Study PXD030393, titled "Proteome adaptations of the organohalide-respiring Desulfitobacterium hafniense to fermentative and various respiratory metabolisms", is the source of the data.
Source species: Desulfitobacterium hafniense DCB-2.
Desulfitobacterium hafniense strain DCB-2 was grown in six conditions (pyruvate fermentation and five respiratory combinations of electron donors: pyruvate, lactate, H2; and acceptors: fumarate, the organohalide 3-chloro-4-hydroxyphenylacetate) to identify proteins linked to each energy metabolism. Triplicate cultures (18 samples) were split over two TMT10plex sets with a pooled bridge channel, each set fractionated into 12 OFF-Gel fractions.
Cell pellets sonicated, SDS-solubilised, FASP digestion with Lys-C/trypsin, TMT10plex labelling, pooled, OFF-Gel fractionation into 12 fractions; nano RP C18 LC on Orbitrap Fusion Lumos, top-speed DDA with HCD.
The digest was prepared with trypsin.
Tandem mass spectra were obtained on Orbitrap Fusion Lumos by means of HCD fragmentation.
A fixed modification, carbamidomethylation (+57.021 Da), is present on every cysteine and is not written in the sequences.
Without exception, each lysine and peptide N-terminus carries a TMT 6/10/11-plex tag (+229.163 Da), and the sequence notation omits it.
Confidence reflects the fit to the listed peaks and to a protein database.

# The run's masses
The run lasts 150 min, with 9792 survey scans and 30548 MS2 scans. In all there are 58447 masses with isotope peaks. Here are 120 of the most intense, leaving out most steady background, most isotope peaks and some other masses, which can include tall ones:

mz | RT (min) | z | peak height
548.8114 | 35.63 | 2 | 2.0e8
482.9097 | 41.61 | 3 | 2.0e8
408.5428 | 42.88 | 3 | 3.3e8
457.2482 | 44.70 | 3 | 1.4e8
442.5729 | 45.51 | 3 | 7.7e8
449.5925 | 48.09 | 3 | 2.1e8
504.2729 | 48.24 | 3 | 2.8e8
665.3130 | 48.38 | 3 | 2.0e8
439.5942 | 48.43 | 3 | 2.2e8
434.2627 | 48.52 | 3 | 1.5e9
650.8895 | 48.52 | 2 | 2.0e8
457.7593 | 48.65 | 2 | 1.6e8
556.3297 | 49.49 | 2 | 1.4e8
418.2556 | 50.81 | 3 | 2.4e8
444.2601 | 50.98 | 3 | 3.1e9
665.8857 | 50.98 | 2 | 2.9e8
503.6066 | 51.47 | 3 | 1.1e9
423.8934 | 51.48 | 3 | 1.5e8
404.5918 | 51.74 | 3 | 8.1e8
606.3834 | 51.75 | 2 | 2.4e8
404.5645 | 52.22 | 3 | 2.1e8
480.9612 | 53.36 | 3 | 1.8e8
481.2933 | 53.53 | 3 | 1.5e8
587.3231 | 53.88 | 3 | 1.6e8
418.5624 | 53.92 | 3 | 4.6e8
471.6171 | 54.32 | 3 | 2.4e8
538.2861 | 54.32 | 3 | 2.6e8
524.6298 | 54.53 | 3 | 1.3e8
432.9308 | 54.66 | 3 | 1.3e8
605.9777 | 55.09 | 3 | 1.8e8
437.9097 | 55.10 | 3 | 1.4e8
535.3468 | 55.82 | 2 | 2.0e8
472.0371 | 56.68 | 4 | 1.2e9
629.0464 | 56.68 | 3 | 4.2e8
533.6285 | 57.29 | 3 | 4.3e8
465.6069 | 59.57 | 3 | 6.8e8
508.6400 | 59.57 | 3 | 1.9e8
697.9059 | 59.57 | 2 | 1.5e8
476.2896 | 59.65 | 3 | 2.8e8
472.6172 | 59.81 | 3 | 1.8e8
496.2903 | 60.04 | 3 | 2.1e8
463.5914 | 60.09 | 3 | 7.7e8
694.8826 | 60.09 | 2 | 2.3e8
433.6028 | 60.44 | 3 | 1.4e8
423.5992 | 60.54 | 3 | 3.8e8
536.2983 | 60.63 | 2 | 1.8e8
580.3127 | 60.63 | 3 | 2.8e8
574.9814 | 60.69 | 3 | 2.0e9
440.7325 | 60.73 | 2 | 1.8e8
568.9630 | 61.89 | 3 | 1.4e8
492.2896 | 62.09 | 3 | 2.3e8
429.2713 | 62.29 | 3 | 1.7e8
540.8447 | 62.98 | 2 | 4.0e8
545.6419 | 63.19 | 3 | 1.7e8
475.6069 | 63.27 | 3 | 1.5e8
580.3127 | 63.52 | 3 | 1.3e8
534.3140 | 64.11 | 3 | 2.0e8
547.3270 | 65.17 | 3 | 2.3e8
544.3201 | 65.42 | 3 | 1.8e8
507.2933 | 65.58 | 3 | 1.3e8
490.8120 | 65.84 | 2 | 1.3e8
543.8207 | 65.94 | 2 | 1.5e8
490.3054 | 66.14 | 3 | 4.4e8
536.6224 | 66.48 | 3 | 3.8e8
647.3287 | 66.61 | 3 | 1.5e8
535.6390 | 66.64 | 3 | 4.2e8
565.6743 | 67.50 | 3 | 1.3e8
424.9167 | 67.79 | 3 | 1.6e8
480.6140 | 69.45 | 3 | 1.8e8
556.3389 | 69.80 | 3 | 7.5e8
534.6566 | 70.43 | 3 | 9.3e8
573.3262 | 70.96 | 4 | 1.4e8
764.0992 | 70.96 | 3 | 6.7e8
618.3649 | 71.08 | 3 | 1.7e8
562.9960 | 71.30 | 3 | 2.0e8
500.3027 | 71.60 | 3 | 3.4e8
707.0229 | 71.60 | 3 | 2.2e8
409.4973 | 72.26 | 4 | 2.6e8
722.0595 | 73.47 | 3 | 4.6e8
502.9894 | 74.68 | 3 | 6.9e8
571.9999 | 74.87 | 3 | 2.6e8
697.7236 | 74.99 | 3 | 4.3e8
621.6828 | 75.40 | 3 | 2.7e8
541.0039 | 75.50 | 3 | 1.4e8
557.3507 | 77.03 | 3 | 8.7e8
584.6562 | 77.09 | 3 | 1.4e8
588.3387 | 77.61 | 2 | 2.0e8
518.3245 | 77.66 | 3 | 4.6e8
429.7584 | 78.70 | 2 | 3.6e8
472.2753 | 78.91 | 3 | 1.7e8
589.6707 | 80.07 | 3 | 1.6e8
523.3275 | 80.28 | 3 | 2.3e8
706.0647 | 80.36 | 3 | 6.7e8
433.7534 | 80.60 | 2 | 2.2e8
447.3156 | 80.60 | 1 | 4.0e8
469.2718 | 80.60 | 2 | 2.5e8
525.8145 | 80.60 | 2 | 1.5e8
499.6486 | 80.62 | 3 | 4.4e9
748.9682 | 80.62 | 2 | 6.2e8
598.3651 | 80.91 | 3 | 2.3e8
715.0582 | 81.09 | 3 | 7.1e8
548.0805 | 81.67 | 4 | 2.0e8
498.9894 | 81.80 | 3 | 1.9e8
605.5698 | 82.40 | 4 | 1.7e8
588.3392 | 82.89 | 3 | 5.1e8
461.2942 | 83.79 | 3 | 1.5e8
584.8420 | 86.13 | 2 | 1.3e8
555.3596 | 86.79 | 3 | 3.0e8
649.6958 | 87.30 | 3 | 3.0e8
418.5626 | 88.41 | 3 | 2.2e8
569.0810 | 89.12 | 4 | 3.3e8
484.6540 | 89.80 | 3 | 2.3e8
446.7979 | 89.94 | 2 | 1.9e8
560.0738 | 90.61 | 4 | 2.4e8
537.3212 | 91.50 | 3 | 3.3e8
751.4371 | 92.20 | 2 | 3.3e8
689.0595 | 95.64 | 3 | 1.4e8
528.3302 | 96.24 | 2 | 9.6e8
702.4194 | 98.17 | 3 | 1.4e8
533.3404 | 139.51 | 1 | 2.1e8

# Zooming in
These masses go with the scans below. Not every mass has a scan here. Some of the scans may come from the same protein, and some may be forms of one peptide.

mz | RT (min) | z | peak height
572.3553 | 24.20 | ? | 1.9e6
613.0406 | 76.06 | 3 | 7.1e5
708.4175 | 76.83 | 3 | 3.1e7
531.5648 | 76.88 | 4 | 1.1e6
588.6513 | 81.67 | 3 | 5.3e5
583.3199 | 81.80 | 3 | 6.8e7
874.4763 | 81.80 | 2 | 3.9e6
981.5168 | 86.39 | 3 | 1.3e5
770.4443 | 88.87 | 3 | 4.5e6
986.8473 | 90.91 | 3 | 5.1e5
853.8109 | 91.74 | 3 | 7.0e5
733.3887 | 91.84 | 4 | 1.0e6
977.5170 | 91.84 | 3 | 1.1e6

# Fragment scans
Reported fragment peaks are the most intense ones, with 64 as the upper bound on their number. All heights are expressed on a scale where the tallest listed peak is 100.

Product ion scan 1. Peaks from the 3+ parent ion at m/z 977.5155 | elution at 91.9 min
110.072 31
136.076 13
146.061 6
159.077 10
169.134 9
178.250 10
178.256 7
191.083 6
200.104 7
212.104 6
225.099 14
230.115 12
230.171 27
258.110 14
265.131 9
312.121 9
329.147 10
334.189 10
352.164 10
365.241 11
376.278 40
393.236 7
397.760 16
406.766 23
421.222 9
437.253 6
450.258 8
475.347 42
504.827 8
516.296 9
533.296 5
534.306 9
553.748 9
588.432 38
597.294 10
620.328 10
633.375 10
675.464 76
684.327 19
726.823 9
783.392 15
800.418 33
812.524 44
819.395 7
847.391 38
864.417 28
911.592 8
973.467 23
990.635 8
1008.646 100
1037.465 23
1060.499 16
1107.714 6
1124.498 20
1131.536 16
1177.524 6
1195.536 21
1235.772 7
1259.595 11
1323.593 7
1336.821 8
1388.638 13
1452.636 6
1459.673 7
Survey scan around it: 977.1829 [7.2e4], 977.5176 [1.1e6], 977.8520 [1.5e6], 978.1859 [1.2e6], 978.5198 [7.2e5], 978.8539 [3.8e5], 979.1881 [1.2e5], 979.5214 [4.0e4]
Ions assigned: 376.278 y(1) +K; 475.347 y(2) +V; 588.432 y(3) +L; 675.464 y(4) +S; 812.524 y(5) +H; 406.766 y(5) 2+; 911.592 y(6) +V; 1008.646 y(7) +P; 504.827 y(7) 2+; 1107.714 y(8) +V; 1235.772 y(10) +GA; 1336.821 y(11) +T; 393.236 b(1) +Y; 450.258 b(2) +G; 597.294 b(3) +M[Oxidation]; 684.327 b(4) +S; 847.391 b(5) +Y; 1037.465 b(6) +W[Trp->Kynurenin]; 1124.498 b(7) +S; 1195.536 b(8) +A; 1323.593 b(9) +Q; 1452.636 b(10) +E; 397.760 y(5)-H2O 2+; 990.635 y(7)-H2O; 533.296 b(3)-CH4SO; 620.328 b(4)-CH4SO; 783.392 b(5)-CH4SO; 973.467 b(6)-CH4SO; 1060.499 b(7)-CH4SO; 1131.536 b(8)-CH4SO; 1177.524 b(8)-H2O; 1259.595 b(9)-CH4SO; 1388.638 b(10)-CH4SO; 1459.673 b(11)-CH4SO; 365.241 a(1); 819.395 a(5); 159.077 internal-SA; 200.104 internal-AQ; 212.104 internal-ATG-H2O; 225.099 internal-HS; 230.115 internal-ATG; 258.110 internal-QE; 329.147 internal-AQE; 334.189 internal-PVH; 421.222 internal-PVHS; 437.253 internal-VHSL; 534.306 internal-PVHSL; 633.375 internal-PVHSLV; 110.072 imm. H; 136.076 imm. Y; 230.171 tag ion
Leading candidate: YGM[Oxidation]SYW[Trp->Kynurenin]SAQEAATGAVPVHSLVK
Estimated probability: 90%

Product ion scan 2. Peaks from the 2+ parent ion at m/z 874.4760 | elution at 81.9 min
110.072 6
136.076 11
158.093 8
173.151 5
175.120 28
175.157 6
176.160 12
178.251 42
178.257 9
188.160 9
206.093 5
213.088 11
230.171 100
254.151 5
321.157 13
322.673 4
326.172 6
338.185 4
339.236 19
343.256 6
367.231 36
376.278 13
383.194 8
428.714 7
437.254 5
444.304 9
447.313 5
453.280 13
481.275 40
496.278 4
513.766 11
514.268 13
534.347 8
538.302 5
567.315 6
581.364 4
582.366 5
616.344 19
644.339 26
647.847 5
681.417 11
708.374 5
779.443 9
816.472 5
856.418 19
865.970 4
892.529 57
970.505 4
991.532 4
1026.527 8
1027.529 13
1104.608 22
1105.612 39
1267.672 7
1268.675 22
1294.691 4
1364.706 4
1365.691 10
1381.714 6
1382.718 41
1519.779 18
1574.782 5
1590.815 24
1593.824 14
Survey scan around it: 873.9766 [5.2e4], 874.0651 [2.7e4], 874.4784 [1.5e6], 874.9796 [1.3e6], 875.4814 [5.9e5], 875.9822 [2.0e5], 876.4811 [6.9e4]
Ions assigned: 175.120 y(1) +R; 338.185 y(2) +Y; 437.254 y(3) +V; 538.302 y(4) +T; 779.443 y(7) +GLA; 892.529 y(8) +I; 1104.608 y(10) +PD; 1267.672 y(11) +Y; 1381.714 y(12) +N; 367.231 b(1) +H; 481.275 b(2) +N; 644.339 b(3) +Y; 856.418 b(5) +PD; 1026.527 b(7) +IG; 513.766 b(7) 2+; 158.093 y(1)-NH3; 321.157 y(2)-NH3; 339.236 a(1); 453.280 a(2); 616.344 a(3); 213.088 internal-PD; 326.172 internal-PDI; 383.194 internal-PDIG; 496.278 internal-PDIGL; 567.315 internal-PDIGLA; 110.072 imm. H; 136.076 imm. Y; 230.171 tag ion; 514.268 b(7) 2+ isotope
Leading candidate: HNYPDIGLATVYR
Estimated probability: 99%

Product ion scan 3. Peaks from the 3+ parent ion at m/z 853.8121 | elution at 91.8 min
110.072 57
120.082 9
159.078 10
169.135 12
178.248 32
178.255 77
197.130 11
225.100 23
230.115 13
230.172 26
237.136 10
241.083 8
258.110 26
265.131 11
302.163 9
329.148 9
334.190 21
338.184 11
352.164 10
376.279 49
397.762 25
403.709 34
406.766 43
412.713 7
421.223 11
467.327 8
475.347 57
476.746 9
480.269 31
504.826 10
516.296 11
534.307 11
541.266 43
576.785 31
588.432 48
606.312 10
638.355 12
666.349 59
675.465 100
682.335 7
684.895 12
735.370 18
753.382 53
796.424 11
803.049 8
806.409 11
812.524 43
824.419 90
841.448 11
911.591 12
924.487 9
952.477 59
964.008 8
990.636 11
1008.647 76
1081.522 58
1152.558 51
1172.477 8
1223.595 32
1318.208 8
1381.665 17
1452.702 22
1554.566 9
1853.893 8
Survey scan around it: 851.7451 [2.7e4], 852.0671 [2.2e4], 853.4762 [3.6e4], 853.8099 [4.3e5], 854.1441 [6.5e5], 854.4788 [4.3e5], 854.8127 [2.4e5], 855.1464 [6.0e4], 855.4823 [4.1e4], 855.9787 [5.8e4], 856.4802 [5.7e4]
Against scan 1, this peptide measures about 371.11 Da lighter. Shared peaks include that scan's y(2), y(3), y(4), y(5), y(5) 2+, y(6), y(7) and y(7) 2+. Moved by the same mass: scan 1's b(6) to 666.349 (b(3) here), b(7) to 753.382 (b(4) here), b(8) to 824.419 (b(5) here), b(9) to 952.477 (b(6) here), b(10) to 1081.522 (b(7) here).
Ions assigned: 376.279 y(1) +K; 475.347 y(2) +V; 588.432 y(3) +L; 675.465 y(4) +S; 812.524 y(5) +H; 406.766 y(5) 2+; 911.591 y(6) +V; 1008.647 y(7) +P; 504.826 y(7) 2+; 480.269 b(2) +SY; 666.349 b(3) +W; 753.382 b(4) +S; 824.419 b(5) +A; 952.477 b(6) +Q; 1081.522 b(7) +E; 1152.558 b(8) +A; 1223.595 b(9) +A; 1381.665 b(11) +TG; 1452.702 b(12) +A; 397.762 y(5)-H2O 2+; 990.636 y(7)-H2O; 735.370 b(4)-H2O; 806.409 b(5)-H2O; 638.355 a(3); 796.424 a(5); 924.487 a(6); 159.078 internal-SA; 169.135 internal-VP-CO; 197.130 internal-VP; 225.100 internal-HS; 230.115 internal-ATG; 237.136 internal-VH; 258.110 internal-QE; 329.148 internal-AQE; 334.190 internal-PVH; 338.184 internal-HSL; 421.223 internal-PVHS; 534.307 internal-PVHSL; 110.072 imm. H; 230.172 tag ion
Leading candidate: SYWSAQEAATGAVPVHSLVK
Estimated probability: 99%

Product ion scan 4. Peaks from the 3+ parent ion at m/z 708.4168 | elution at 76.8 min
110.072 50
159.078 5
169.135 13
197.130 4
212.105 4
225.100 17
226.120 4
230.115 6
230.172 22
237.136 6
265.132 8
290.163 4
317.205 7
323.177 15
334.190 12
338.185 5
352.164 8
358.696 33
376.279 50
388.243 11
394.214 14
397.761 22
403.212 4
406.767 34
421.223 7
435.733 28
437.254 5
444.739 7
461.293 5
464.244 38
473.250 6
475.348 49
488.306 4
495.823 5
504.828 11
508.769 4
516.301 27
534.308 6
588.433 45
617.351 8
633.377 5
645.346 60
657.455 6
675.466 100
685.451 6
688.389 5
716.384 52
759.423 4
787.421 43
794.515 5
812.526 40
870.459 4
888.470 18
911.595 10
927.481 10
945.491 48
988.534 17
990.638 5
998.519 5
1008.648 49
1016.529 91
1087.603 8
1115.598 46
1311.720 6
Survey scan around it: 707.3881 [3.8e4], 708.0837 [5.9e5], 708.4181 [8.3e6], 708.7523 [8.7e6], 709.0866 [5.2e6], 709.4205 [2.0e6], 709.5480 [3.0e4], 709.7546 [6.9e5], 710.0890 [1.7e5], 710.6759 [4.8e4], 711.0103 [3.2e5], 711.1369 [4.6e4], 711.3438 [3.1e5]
Compared with scan 3, the neutral mass is about 436.19 Da lighter. Recurring here: that scan's y(2), y(3), y(4), y(5), y(5) 2+, y(6), y(7) and y(7) 2+. Moved by the same mass: scan 3's b(4) to 317.205 (b(1) here), b(5) to 388.243 (b(2) here), b(6) to 516.301 (b(3) here), b(7) to 645.346 (b(4) here), b(8) to 716.384 (b(5) here).
Ions assigned: 376.279 y(1) +K; 475.348 y(2) +V; 588.433 y(3) +L; 675.466 y(4) +S; 812.526 y(5) +H; 406.767 y(5) 2+; 911.595 y(6) +V; 1008.648 y(7) +P; 504.828 y(7) 2+; 317.205 b(1) +S; 388.243 b(2) +A; 516.301 b(3) +Q; 645.346 b(4) +E; 716.384 b(5) +A; 787.421 b(6) +A; 888.470 b(7) +T; 945.491 b(8) +G; 1016.529 b(9) +A; 1115.598 b(10) +V; 1311.720 b(12) +PV; 657.455 y(4)-H2O; 794.515 y(5)-H2O; 397.761 y(5)-H2O 2+; 990.638 y(7)-H2O; 495.823 y(7)-H2O 2+; 870.459 b(7)-H2O; 927.481 b(8)-H2O; 998.519 b(9)-H2O; 488.306 a(3); 617.351 a(4); 688.389 a(5); 759.423 a(6); 988.534 a(9); 1087.603 a(10); 159.078 internal-TG; 169.135 internal-VP-CO; 197.130 internal-VP; 212.105 internal-ATG-H2O; 225.100 internal-HS; 230.115 internal-ATG; 237.136 internal-VH; 334.190 internal-PVH; 338.185 internal-HSL; 421.223 internal-PVHS; 437.254 internal-VHSL; 534.308 internal-PVHSL; 633.377 internal-PVHSLV; 110.072 imm. H; 230.172 tag ion
Leading candidate: SAQEAATGAVPVHSLVK
Estimated probability: 99%

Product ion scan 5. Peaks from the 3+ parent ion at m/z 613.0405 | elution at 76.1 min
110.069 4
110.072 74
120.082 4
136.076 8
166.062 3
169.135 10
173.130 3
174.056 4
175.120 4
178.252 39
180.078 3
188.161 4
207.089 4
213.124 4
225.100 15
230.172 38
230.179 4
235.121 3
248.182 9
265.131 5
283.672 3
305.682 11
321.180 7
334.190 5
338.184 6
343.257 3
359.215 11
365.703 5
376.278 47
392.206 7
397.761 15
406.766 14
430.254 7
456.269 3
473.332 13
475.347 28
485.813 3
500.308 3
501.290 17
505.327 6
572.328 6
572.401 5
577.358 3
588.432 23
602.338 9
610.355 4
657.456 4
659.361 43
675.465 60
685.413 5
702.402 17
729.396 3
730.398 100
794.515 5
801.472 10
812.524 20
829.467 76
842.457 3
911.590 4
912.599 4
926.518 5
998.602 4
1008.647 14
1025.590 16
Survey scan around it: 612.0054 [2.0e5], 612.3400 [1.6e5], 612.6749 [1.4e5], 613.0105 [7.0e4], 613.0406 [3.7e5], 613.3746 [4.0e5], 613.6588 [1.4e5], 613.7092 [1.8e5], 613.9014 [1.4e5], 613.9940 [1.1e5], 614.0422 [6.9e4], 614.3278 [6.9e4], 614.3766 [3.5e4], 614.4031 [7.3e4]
Relative to scan 4, this peptide measures about 286.13 Da lighter. The peaks in common include scan 4's y(1), y(2), y(3), y(4), y(5), y(5) 2+, y(6) and y(7). Shifted by that mass: that scan's b(4) to 359.215 (b(1) here), b(5) to 430.254 (b(2) here), b(6) to 501.290 (b(3) here), b(7) to 602.338 (b(4) here), b(8) to 659.361 (b(5) here).
Ions assigned: 376.278 y(1) +K; 475.347 y(2) +V; 588.432 y(3) +L; 675.465 y(4) +S; 812.524 y(5) +H; 406.766 y(5) 2+; 911.590 y(6) +V; 1008.647 y(7) +P; 359.215 b(1) +E; 430.254 b(2) +A; 501.290 b(3) +A; 602.338 b(4) +T; 659.361 b(5) +G; 730.398 b(6) +A; 829.467 b(7) +V; 926.518 b(8) +P; 1025.590 b(9) +V; 657.456 y(4)-H2O; 794.515 y(5)-H2O; 397.761 y(5)-H2O 2+; 702.402 a(6); 801.472 a(7); 207.089 internal-HS-H2O; 225.100 internal-HS; 334.190 internal-PVH; 338.184 internal-HSL; 110.072 imm. H; 230.172 tag ion; 912.599 y(6) isotope
Leading candidate: EAATGAVPVHSLVK
Estimated probability: 99%

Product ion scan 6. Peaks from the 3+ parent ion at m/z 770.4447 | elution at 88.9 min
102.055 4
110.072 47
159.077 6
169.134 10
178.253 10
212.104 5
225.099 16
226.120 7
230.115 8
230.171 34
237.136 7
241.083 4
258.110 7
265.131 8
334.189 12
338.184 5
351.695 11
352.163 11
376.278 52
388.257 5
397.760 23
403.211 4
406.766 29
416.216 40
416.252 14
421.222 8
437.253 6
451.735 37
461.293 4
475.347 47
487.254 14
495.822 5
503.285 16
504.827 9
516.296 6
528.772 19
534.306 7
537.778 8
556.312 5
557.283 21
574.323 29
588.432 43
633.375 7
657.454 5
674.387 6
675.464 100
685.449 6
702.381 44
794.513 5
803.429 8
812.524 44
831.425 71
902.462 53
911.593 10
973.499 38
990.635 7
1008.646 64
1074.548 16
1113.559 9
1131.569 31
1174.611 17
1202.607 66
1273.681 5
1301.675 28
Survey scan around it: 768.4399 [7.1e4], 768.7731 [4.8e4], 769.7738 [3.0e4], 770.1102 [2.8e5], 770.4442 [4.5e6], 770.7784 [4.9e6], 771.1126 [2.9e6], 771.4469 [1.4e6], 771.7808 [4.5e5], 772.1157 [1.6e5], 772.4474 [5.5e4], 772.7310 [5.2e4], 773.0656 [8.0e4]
Compared with scan 4, the neutral mass is about 186.08 Da heavier. Recurring here: that scan's y(2), y(3), y(4), y(5), y(5) 2+, y(6), y(7) and y(7) 2+. Shifted by that mass: that scan's b(1) to 503.285 (b(2) here), b(2) to 574.323 (b(3) here), b(3) to 702.381 (b(4) here), b(4) to 831.425 (b(5) here), b(5) to 902.462 (b(6) here).
Ions assigned: 376.278 y(1) +K; 475.347 y(2) +V; 588.432 y(3) +L; 675.464 y(4) +S; 812.524 y(5) +H; 406.766 y(5) 2+; 911.593 y(6) +V; 1008.646 y(7) +P; 504.827 y(7) 2+; 416.252 b(1) +W; 503.285 b(2) +S; 574.323 b(3) +A; 702.381 b(4) +Q; 831.425 b(5) +E; 902.462 b(6) +A; 973.499 b(7) +A; 1074.548 b(8) +T; 1131.569 b(9) +G; 1202.607 b(10) +A; 1301.675 b(11) +V; 657.454 y(4)-H2O; 794.513 y(5)-H2O; 397.760 y(5)-H2O 2+; 990.635 y(7)-H2O; 495.822 y(7)-H2O 2+; 556.312 b(3)-H2O; 1113.559 b(9)-H2O; 388.257 a(1); 674.387 a(4); 803.429 a(5); 1174.611 a(10); 1273.681 a(11); 159.077 internal-SA; 212.104 internal-ATG-H2O; 225.099 internal-HS; 230.115 internal-ATG; 237.136 internal-VH; 258.110 internal-QE; 334.189 internal-PVH; 338.184 internal-HSL; 421.222 internal-PVHS; 437.253 internal-VHSL; 534.306 internal-PVHSL; 633.375 internal-PVHSLV; 102.055 imm. E; 110.072 imm. H; 230.171 tag ion
Leading candidate: WSAQEAATGAVPVHSLVK
Estimated probability: 99%

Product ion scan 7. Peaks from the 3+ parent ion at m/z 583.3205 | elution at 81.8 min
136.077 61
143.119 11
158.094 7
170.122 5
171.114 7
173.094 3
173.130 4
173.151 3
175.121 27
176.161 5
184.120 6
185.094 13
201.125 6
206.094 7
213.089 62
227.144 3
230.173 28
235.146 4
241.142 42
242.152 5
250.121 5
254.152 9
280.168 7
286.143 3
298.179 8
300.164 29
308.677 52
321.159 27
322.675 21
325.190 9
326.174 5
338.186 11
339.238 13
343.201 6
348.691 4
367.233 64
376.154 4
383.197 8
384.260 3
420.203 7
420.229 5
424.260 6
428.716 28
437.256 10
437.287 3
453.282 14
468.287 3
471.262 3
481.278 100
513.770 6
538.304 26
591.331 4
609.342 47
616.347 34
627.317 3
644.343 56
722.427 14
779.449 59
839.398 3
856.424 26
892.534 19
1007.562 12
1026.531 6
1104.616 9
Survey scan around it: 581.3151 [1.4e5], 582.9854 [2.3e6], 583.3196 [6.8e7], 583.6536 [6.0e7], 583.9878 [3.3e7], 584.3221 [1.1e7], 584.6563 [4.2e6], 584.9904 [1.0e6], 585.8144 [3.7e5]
Same neutral mass as scan 2, in a different charge state and at about the same time. The peaks in common include that scan's b(7) 2+, y(1), y(2), y(3), y(4), y(7), y(8) and y(10).
Ions assigned: 175.121 y(1) +R; 338.186 y(2) +Y; 437.256 y(3) +V; 538.304 y(4) +T; 609.342 y(5) +A; 722.427 y(6) +L; 779.449 y(7) +G; 892.534 y(8) +I; 1007.562 y(9) +D; 1104.616 y(10) +P; 367.233 b(1) +H; 184.120 b(1) 2+; 481.278 b(2) +N; 241.142 b(2) 2+; 644.343 b(3) +Y; 322.675 b(3) 2+; 856.424 b(5) +PD; 428.716 b(5) 2+; 1026.531 b(7) +IG; 513.770 b(7) 2+; 158.094 y(1)-NH3; 321.159 y(2)-NH3; 420.229 y(3)-NH3; 591.331 y(5)-H2O; 627.317 b(3)-NH3; 839.398 b(5)-NH3; 420.203 b(5)-NH3 2+; 339.238 a(1); 453.282 a(2); 616.347 a(3); 143.119 internal-IG-CO; 171.114 internal-IG; 173.094 internal-AT; 173.130 internal-TV-CO; 185.094 internal-PD-CO; 201.125 internal-TV; 213.089 internal-PD; 242.152 internal-GLA; 286.143 internal-DIG; 326.174 internal-PDI; 343.201 internal-GLAT; 376.154 internal-YPD; 383.197 internal-PDIG; 136.077 imm. Y; 230.173 tag ion
Leading candidate: HNYPDIGLATVYR
Estimated probability: 99%

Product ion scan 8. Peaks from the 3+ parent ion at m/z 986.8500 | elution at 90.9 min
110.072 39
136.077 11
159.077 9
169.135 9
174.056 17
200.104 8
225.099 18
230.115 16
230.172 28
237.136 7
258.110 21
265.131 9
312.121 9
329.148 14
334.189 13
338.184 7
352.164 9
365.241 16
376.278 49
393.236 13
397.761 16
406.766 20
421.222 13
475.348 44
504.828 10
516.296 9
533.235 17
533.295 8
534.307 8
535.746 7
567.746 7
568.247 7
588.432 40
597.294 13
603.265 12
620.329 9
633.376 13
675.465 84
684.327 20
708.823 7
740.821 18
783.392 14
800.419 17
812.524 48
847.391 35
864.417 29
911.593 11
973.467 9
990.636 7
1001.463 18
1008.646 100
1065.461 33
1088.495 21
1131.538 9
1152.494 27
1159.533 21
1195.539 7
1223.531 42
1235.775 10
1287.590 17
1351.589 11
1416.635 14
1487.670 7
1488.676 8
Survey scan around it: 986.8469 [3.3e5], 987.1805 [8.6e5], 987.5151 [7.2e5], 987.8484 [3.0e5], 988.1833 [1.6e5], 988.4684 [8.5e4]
Against scan 1, this peptide measures about 28.00 Da heavier. The peaks in common include that scan's y(3), y(4), y(5), y(5) 2+, y(6), y(7), y(7) 2+ and y(10). Moved by the same mass: scan 1's b(6) to 1065.461, b(7) to 1152.494, b(8) to 1223.531, b(9) to 1351.589.
Ions assigned: 376.278 y(1) +K; 475.348 y(2) +V; 588.432 y(3) +L; 675.465 y(4) +S; 812.524 y(5) +H; 406.766 y(5) 2+; 911.593 y(6) +V; 1008.646 y(7) +P; 504.828 y(7) 2+; 1235.775 y(10) +GAV; 393.236 b(1) +Y; 597.294 b(3) +GM[Oxidation]; 684.327 b(4) +S; 847.391 b(5) +Y; 1065.461 b(6) +W[Dioxidation]; 1152.494 b(7) +S; 1223.531 b(8) +A; 1351.589 b(9) +Q; 397.761 y(5)-H2O 2+; 990.636 y(7)-H2O; 533.295 b(3)-CH4SO; 620.329 b(4)-CH4SO; 783.392 b(5)-CH4SO; 1001.463 b(6)-CH4SO; 1088.495 b(7)-CH4SO; 1159.533 b(8)-CH4SO; 1287.590 b(9)-CH4SO; 1416.635 b(10)-CH4SO; 1487.670 b(11)-CH4SO; 365.241 a(1); 1195.539 a(8); 159.077 internal-SA; 200.104 internal-AQ; 225.099 internal-HS; 230.115 internal-ATG; 237.136 internal-VH; 258.110 internal-QE; 329.148 internal-AQE; 334.189 internal-PVH; 338.184 internal-HSL; 421.222 internal-PVHS; 534.307 internal-PVHSL; 633.376 internal-PVHSLV; 110.072 imm. H; 136.077 imm. Y; 230.172 tag ion; 1488.676 b(11)-CH4SO isotope
Leading candidate: YGM[Oxidation]SYW[Dioxidation]SAQEAATGAVPVHSLVK
Estimated probability: 90%

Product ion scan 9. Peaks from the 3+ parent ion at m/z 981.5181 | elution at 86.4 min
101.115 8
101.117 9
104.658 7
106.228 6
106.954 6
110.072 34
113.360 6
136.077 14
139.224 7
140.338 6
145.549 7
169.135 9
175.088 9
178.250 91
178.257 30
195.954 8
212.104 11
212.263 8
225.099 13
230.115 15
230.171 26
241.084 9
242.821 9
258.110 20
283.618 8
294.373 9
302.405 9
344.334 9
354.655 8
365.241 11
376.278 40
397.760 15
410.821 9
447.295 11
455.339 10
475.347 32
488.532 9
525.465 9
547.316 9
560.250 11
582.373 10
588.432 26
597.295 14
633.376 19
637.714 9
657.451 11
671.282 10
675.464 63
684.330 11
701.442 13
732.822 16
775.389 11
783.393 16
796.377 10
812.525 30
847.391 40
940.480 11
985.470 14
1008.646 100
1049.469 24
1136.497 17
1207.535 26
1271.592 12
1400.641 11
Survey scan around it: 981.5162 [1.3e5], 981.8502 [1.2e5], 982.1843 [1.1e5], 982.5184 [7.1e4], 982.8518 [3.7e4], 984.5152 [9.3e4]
Against scan 1, this peptide measures about 12.01 Da heavier. Recurring here: that scan's b(4), b(5), y(1), y(2), y(3), y(4), y(5) and y(7). Shifted by that mass: that scan's b(6) to 1049.469, b(7) to 1136.497, b(8) to 1207.535.
Ions assigned: 376.278 y(1) +K; 475.347 y(2) +V; 588.432 y(3) +L; 675.464 y(4) +S; 812.525 y(5) +H; 1008.646 y(7) +PV; 597.295 b(3) +YGM[Oxidation]; 684.330 b(4) +S; 847.391 b(5) +Y; 1049.469 b(6) +W[Oxidation]; 1136.497 b(7) +S; 1207.535 b(8) +A; 657.451 y(4)-H2O; 397.760 y(5)-H2O 2+; 447.295 y(6)-H2O 2+; 783.393 b(5)-CH4SO; 985.470 b(6)-CH4SO; 1271.592 b(9)-CH4SO; 1400.641 b(10)-CH4SO; 365.241 a(1); 212.104 internal-ATG-H2O; 225.099 internal-HS; 230.115 internal-ATG; 258.110 internal-QE; 633.376 internal-PVHSLV; 110.072 imm. H; 136.077 imm. Y; 230.171 tag ion
Leading candidate: YGM[Oxidation]SYW[Oxidation]SAQEAATGAVPVHSLVK
Estimated probability: 90%

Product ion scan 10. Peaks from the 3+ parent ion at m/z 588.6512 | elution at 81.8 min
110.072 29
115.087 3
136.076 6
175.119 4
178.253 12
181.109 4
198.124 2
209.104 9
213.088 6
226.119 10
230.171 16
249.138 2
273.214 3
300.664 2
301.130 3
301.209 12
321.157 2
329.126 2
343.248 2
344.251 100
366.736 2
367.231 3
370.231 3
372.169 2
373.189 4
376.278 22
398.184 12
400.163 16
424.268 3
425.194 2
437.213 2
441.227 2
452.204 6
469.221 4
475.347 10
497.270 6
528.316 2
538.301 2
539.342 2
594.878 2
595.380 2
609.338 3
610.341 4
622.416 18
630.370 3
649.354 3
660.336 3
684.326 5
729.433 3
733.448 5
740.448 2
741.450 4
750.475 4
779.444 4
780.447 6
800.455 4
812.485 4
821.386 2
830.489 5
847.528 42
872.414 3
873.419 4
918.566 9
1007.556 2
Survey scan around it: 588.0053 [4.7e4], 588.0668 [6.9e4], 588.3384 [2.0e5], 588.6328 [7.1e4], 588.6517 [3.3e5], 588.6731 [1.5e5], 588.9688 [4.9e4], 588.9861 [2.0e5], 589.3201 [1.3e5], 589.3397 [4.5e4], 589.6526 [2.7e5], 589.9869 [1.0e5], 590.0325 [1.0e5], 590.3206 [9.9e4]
Ions assigned: 175.119 y(1) +R; 538.301 y(4) +TVY; 609.338 y(5) +A; 779.444 y(7) +GL; 1007.556 y(9) +DI; 497.270 b(2) +H[Oxidation]N; 249.138 b(2) 2+; 660.336 b(3) +Y; 872.414 b(5) +PD; 321.157 y(2)-NH3; 110.072 imm. H; 136.076 imm. Y; 230.171 tag ion
Leading candidate: H[Oxidation]NYPDIGLATVYR
Estimated probability: 30%

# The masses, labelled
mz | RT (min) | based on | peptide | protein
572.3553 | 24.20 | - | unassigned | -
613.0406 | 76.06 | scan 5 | EAATGAVPVHSLVK | Rhodanese domain protein (B8FP35)
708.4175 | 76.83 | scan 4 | SAQEAATGAVPVHSLVK | Rhodanese domain protein (B8FP35)
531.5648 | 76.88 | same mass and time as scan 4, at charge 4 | SAQEAATGAVPVHSLVK | Rhodanese domain protein (B8FP35)
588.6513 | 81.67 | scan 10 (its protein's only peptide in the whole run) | H[Oxidation]NYPDIGLATVYR (only a guess) | Ferric uptake regulator, Fur family (B8FYT2), if the peptide is right (rests on one peptide)
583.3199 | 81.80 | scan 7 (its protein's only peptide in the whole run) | HNYPDIGLATVYR | Ferric uptake regulator, Fur family (B8FYT2) (rests on one peptide)
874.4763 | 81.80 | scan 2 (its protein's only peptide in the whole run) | HNYPDIGLATVYR | Ferric uptake regulator, Fur family (B8FYT2) (rests on one peptide)
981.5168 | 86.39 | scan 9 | YGM[Oxidation]SYW[Oxidation]SAQEAATGAVPVHSLVK | Rhodanese domain protein (B8FP35)
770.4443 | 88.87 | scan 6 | WSAQEAATGAVPVHSLVK | Rhodanese domain protein (B8FP35)
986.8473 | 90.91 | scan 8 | YGM[Oxidation]SYW[Dioxidation]SAQEAATGAVPVHSLVK | Rhodanese domain protein (B8FP35)
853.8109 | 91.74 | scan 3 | SYWSAQEAATGAVPVHSLVK | Rhodanese domain protein (B8FP35)
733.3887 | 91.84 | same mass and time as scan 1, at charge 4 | YGM[Oxidation]SYW[Trp->Kynurenin]SAQEAATGAVPVHSLVK | Rhodanese domain protein (B8FP35)
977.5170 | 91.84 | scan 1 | YGM[Oxidation]SYW[Trp->Kynurenin]SAQEAATGAVPVHSLVK | Rhodanese domain protein (B8FP35)

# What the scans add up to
- Scans 1, 3, 4, 5, 6, 8 and 9: 5 peptides of Rhodanese domain protein (Dhaf_1508, B8FP35). These scans cover residues 309-331 of its 352 residues.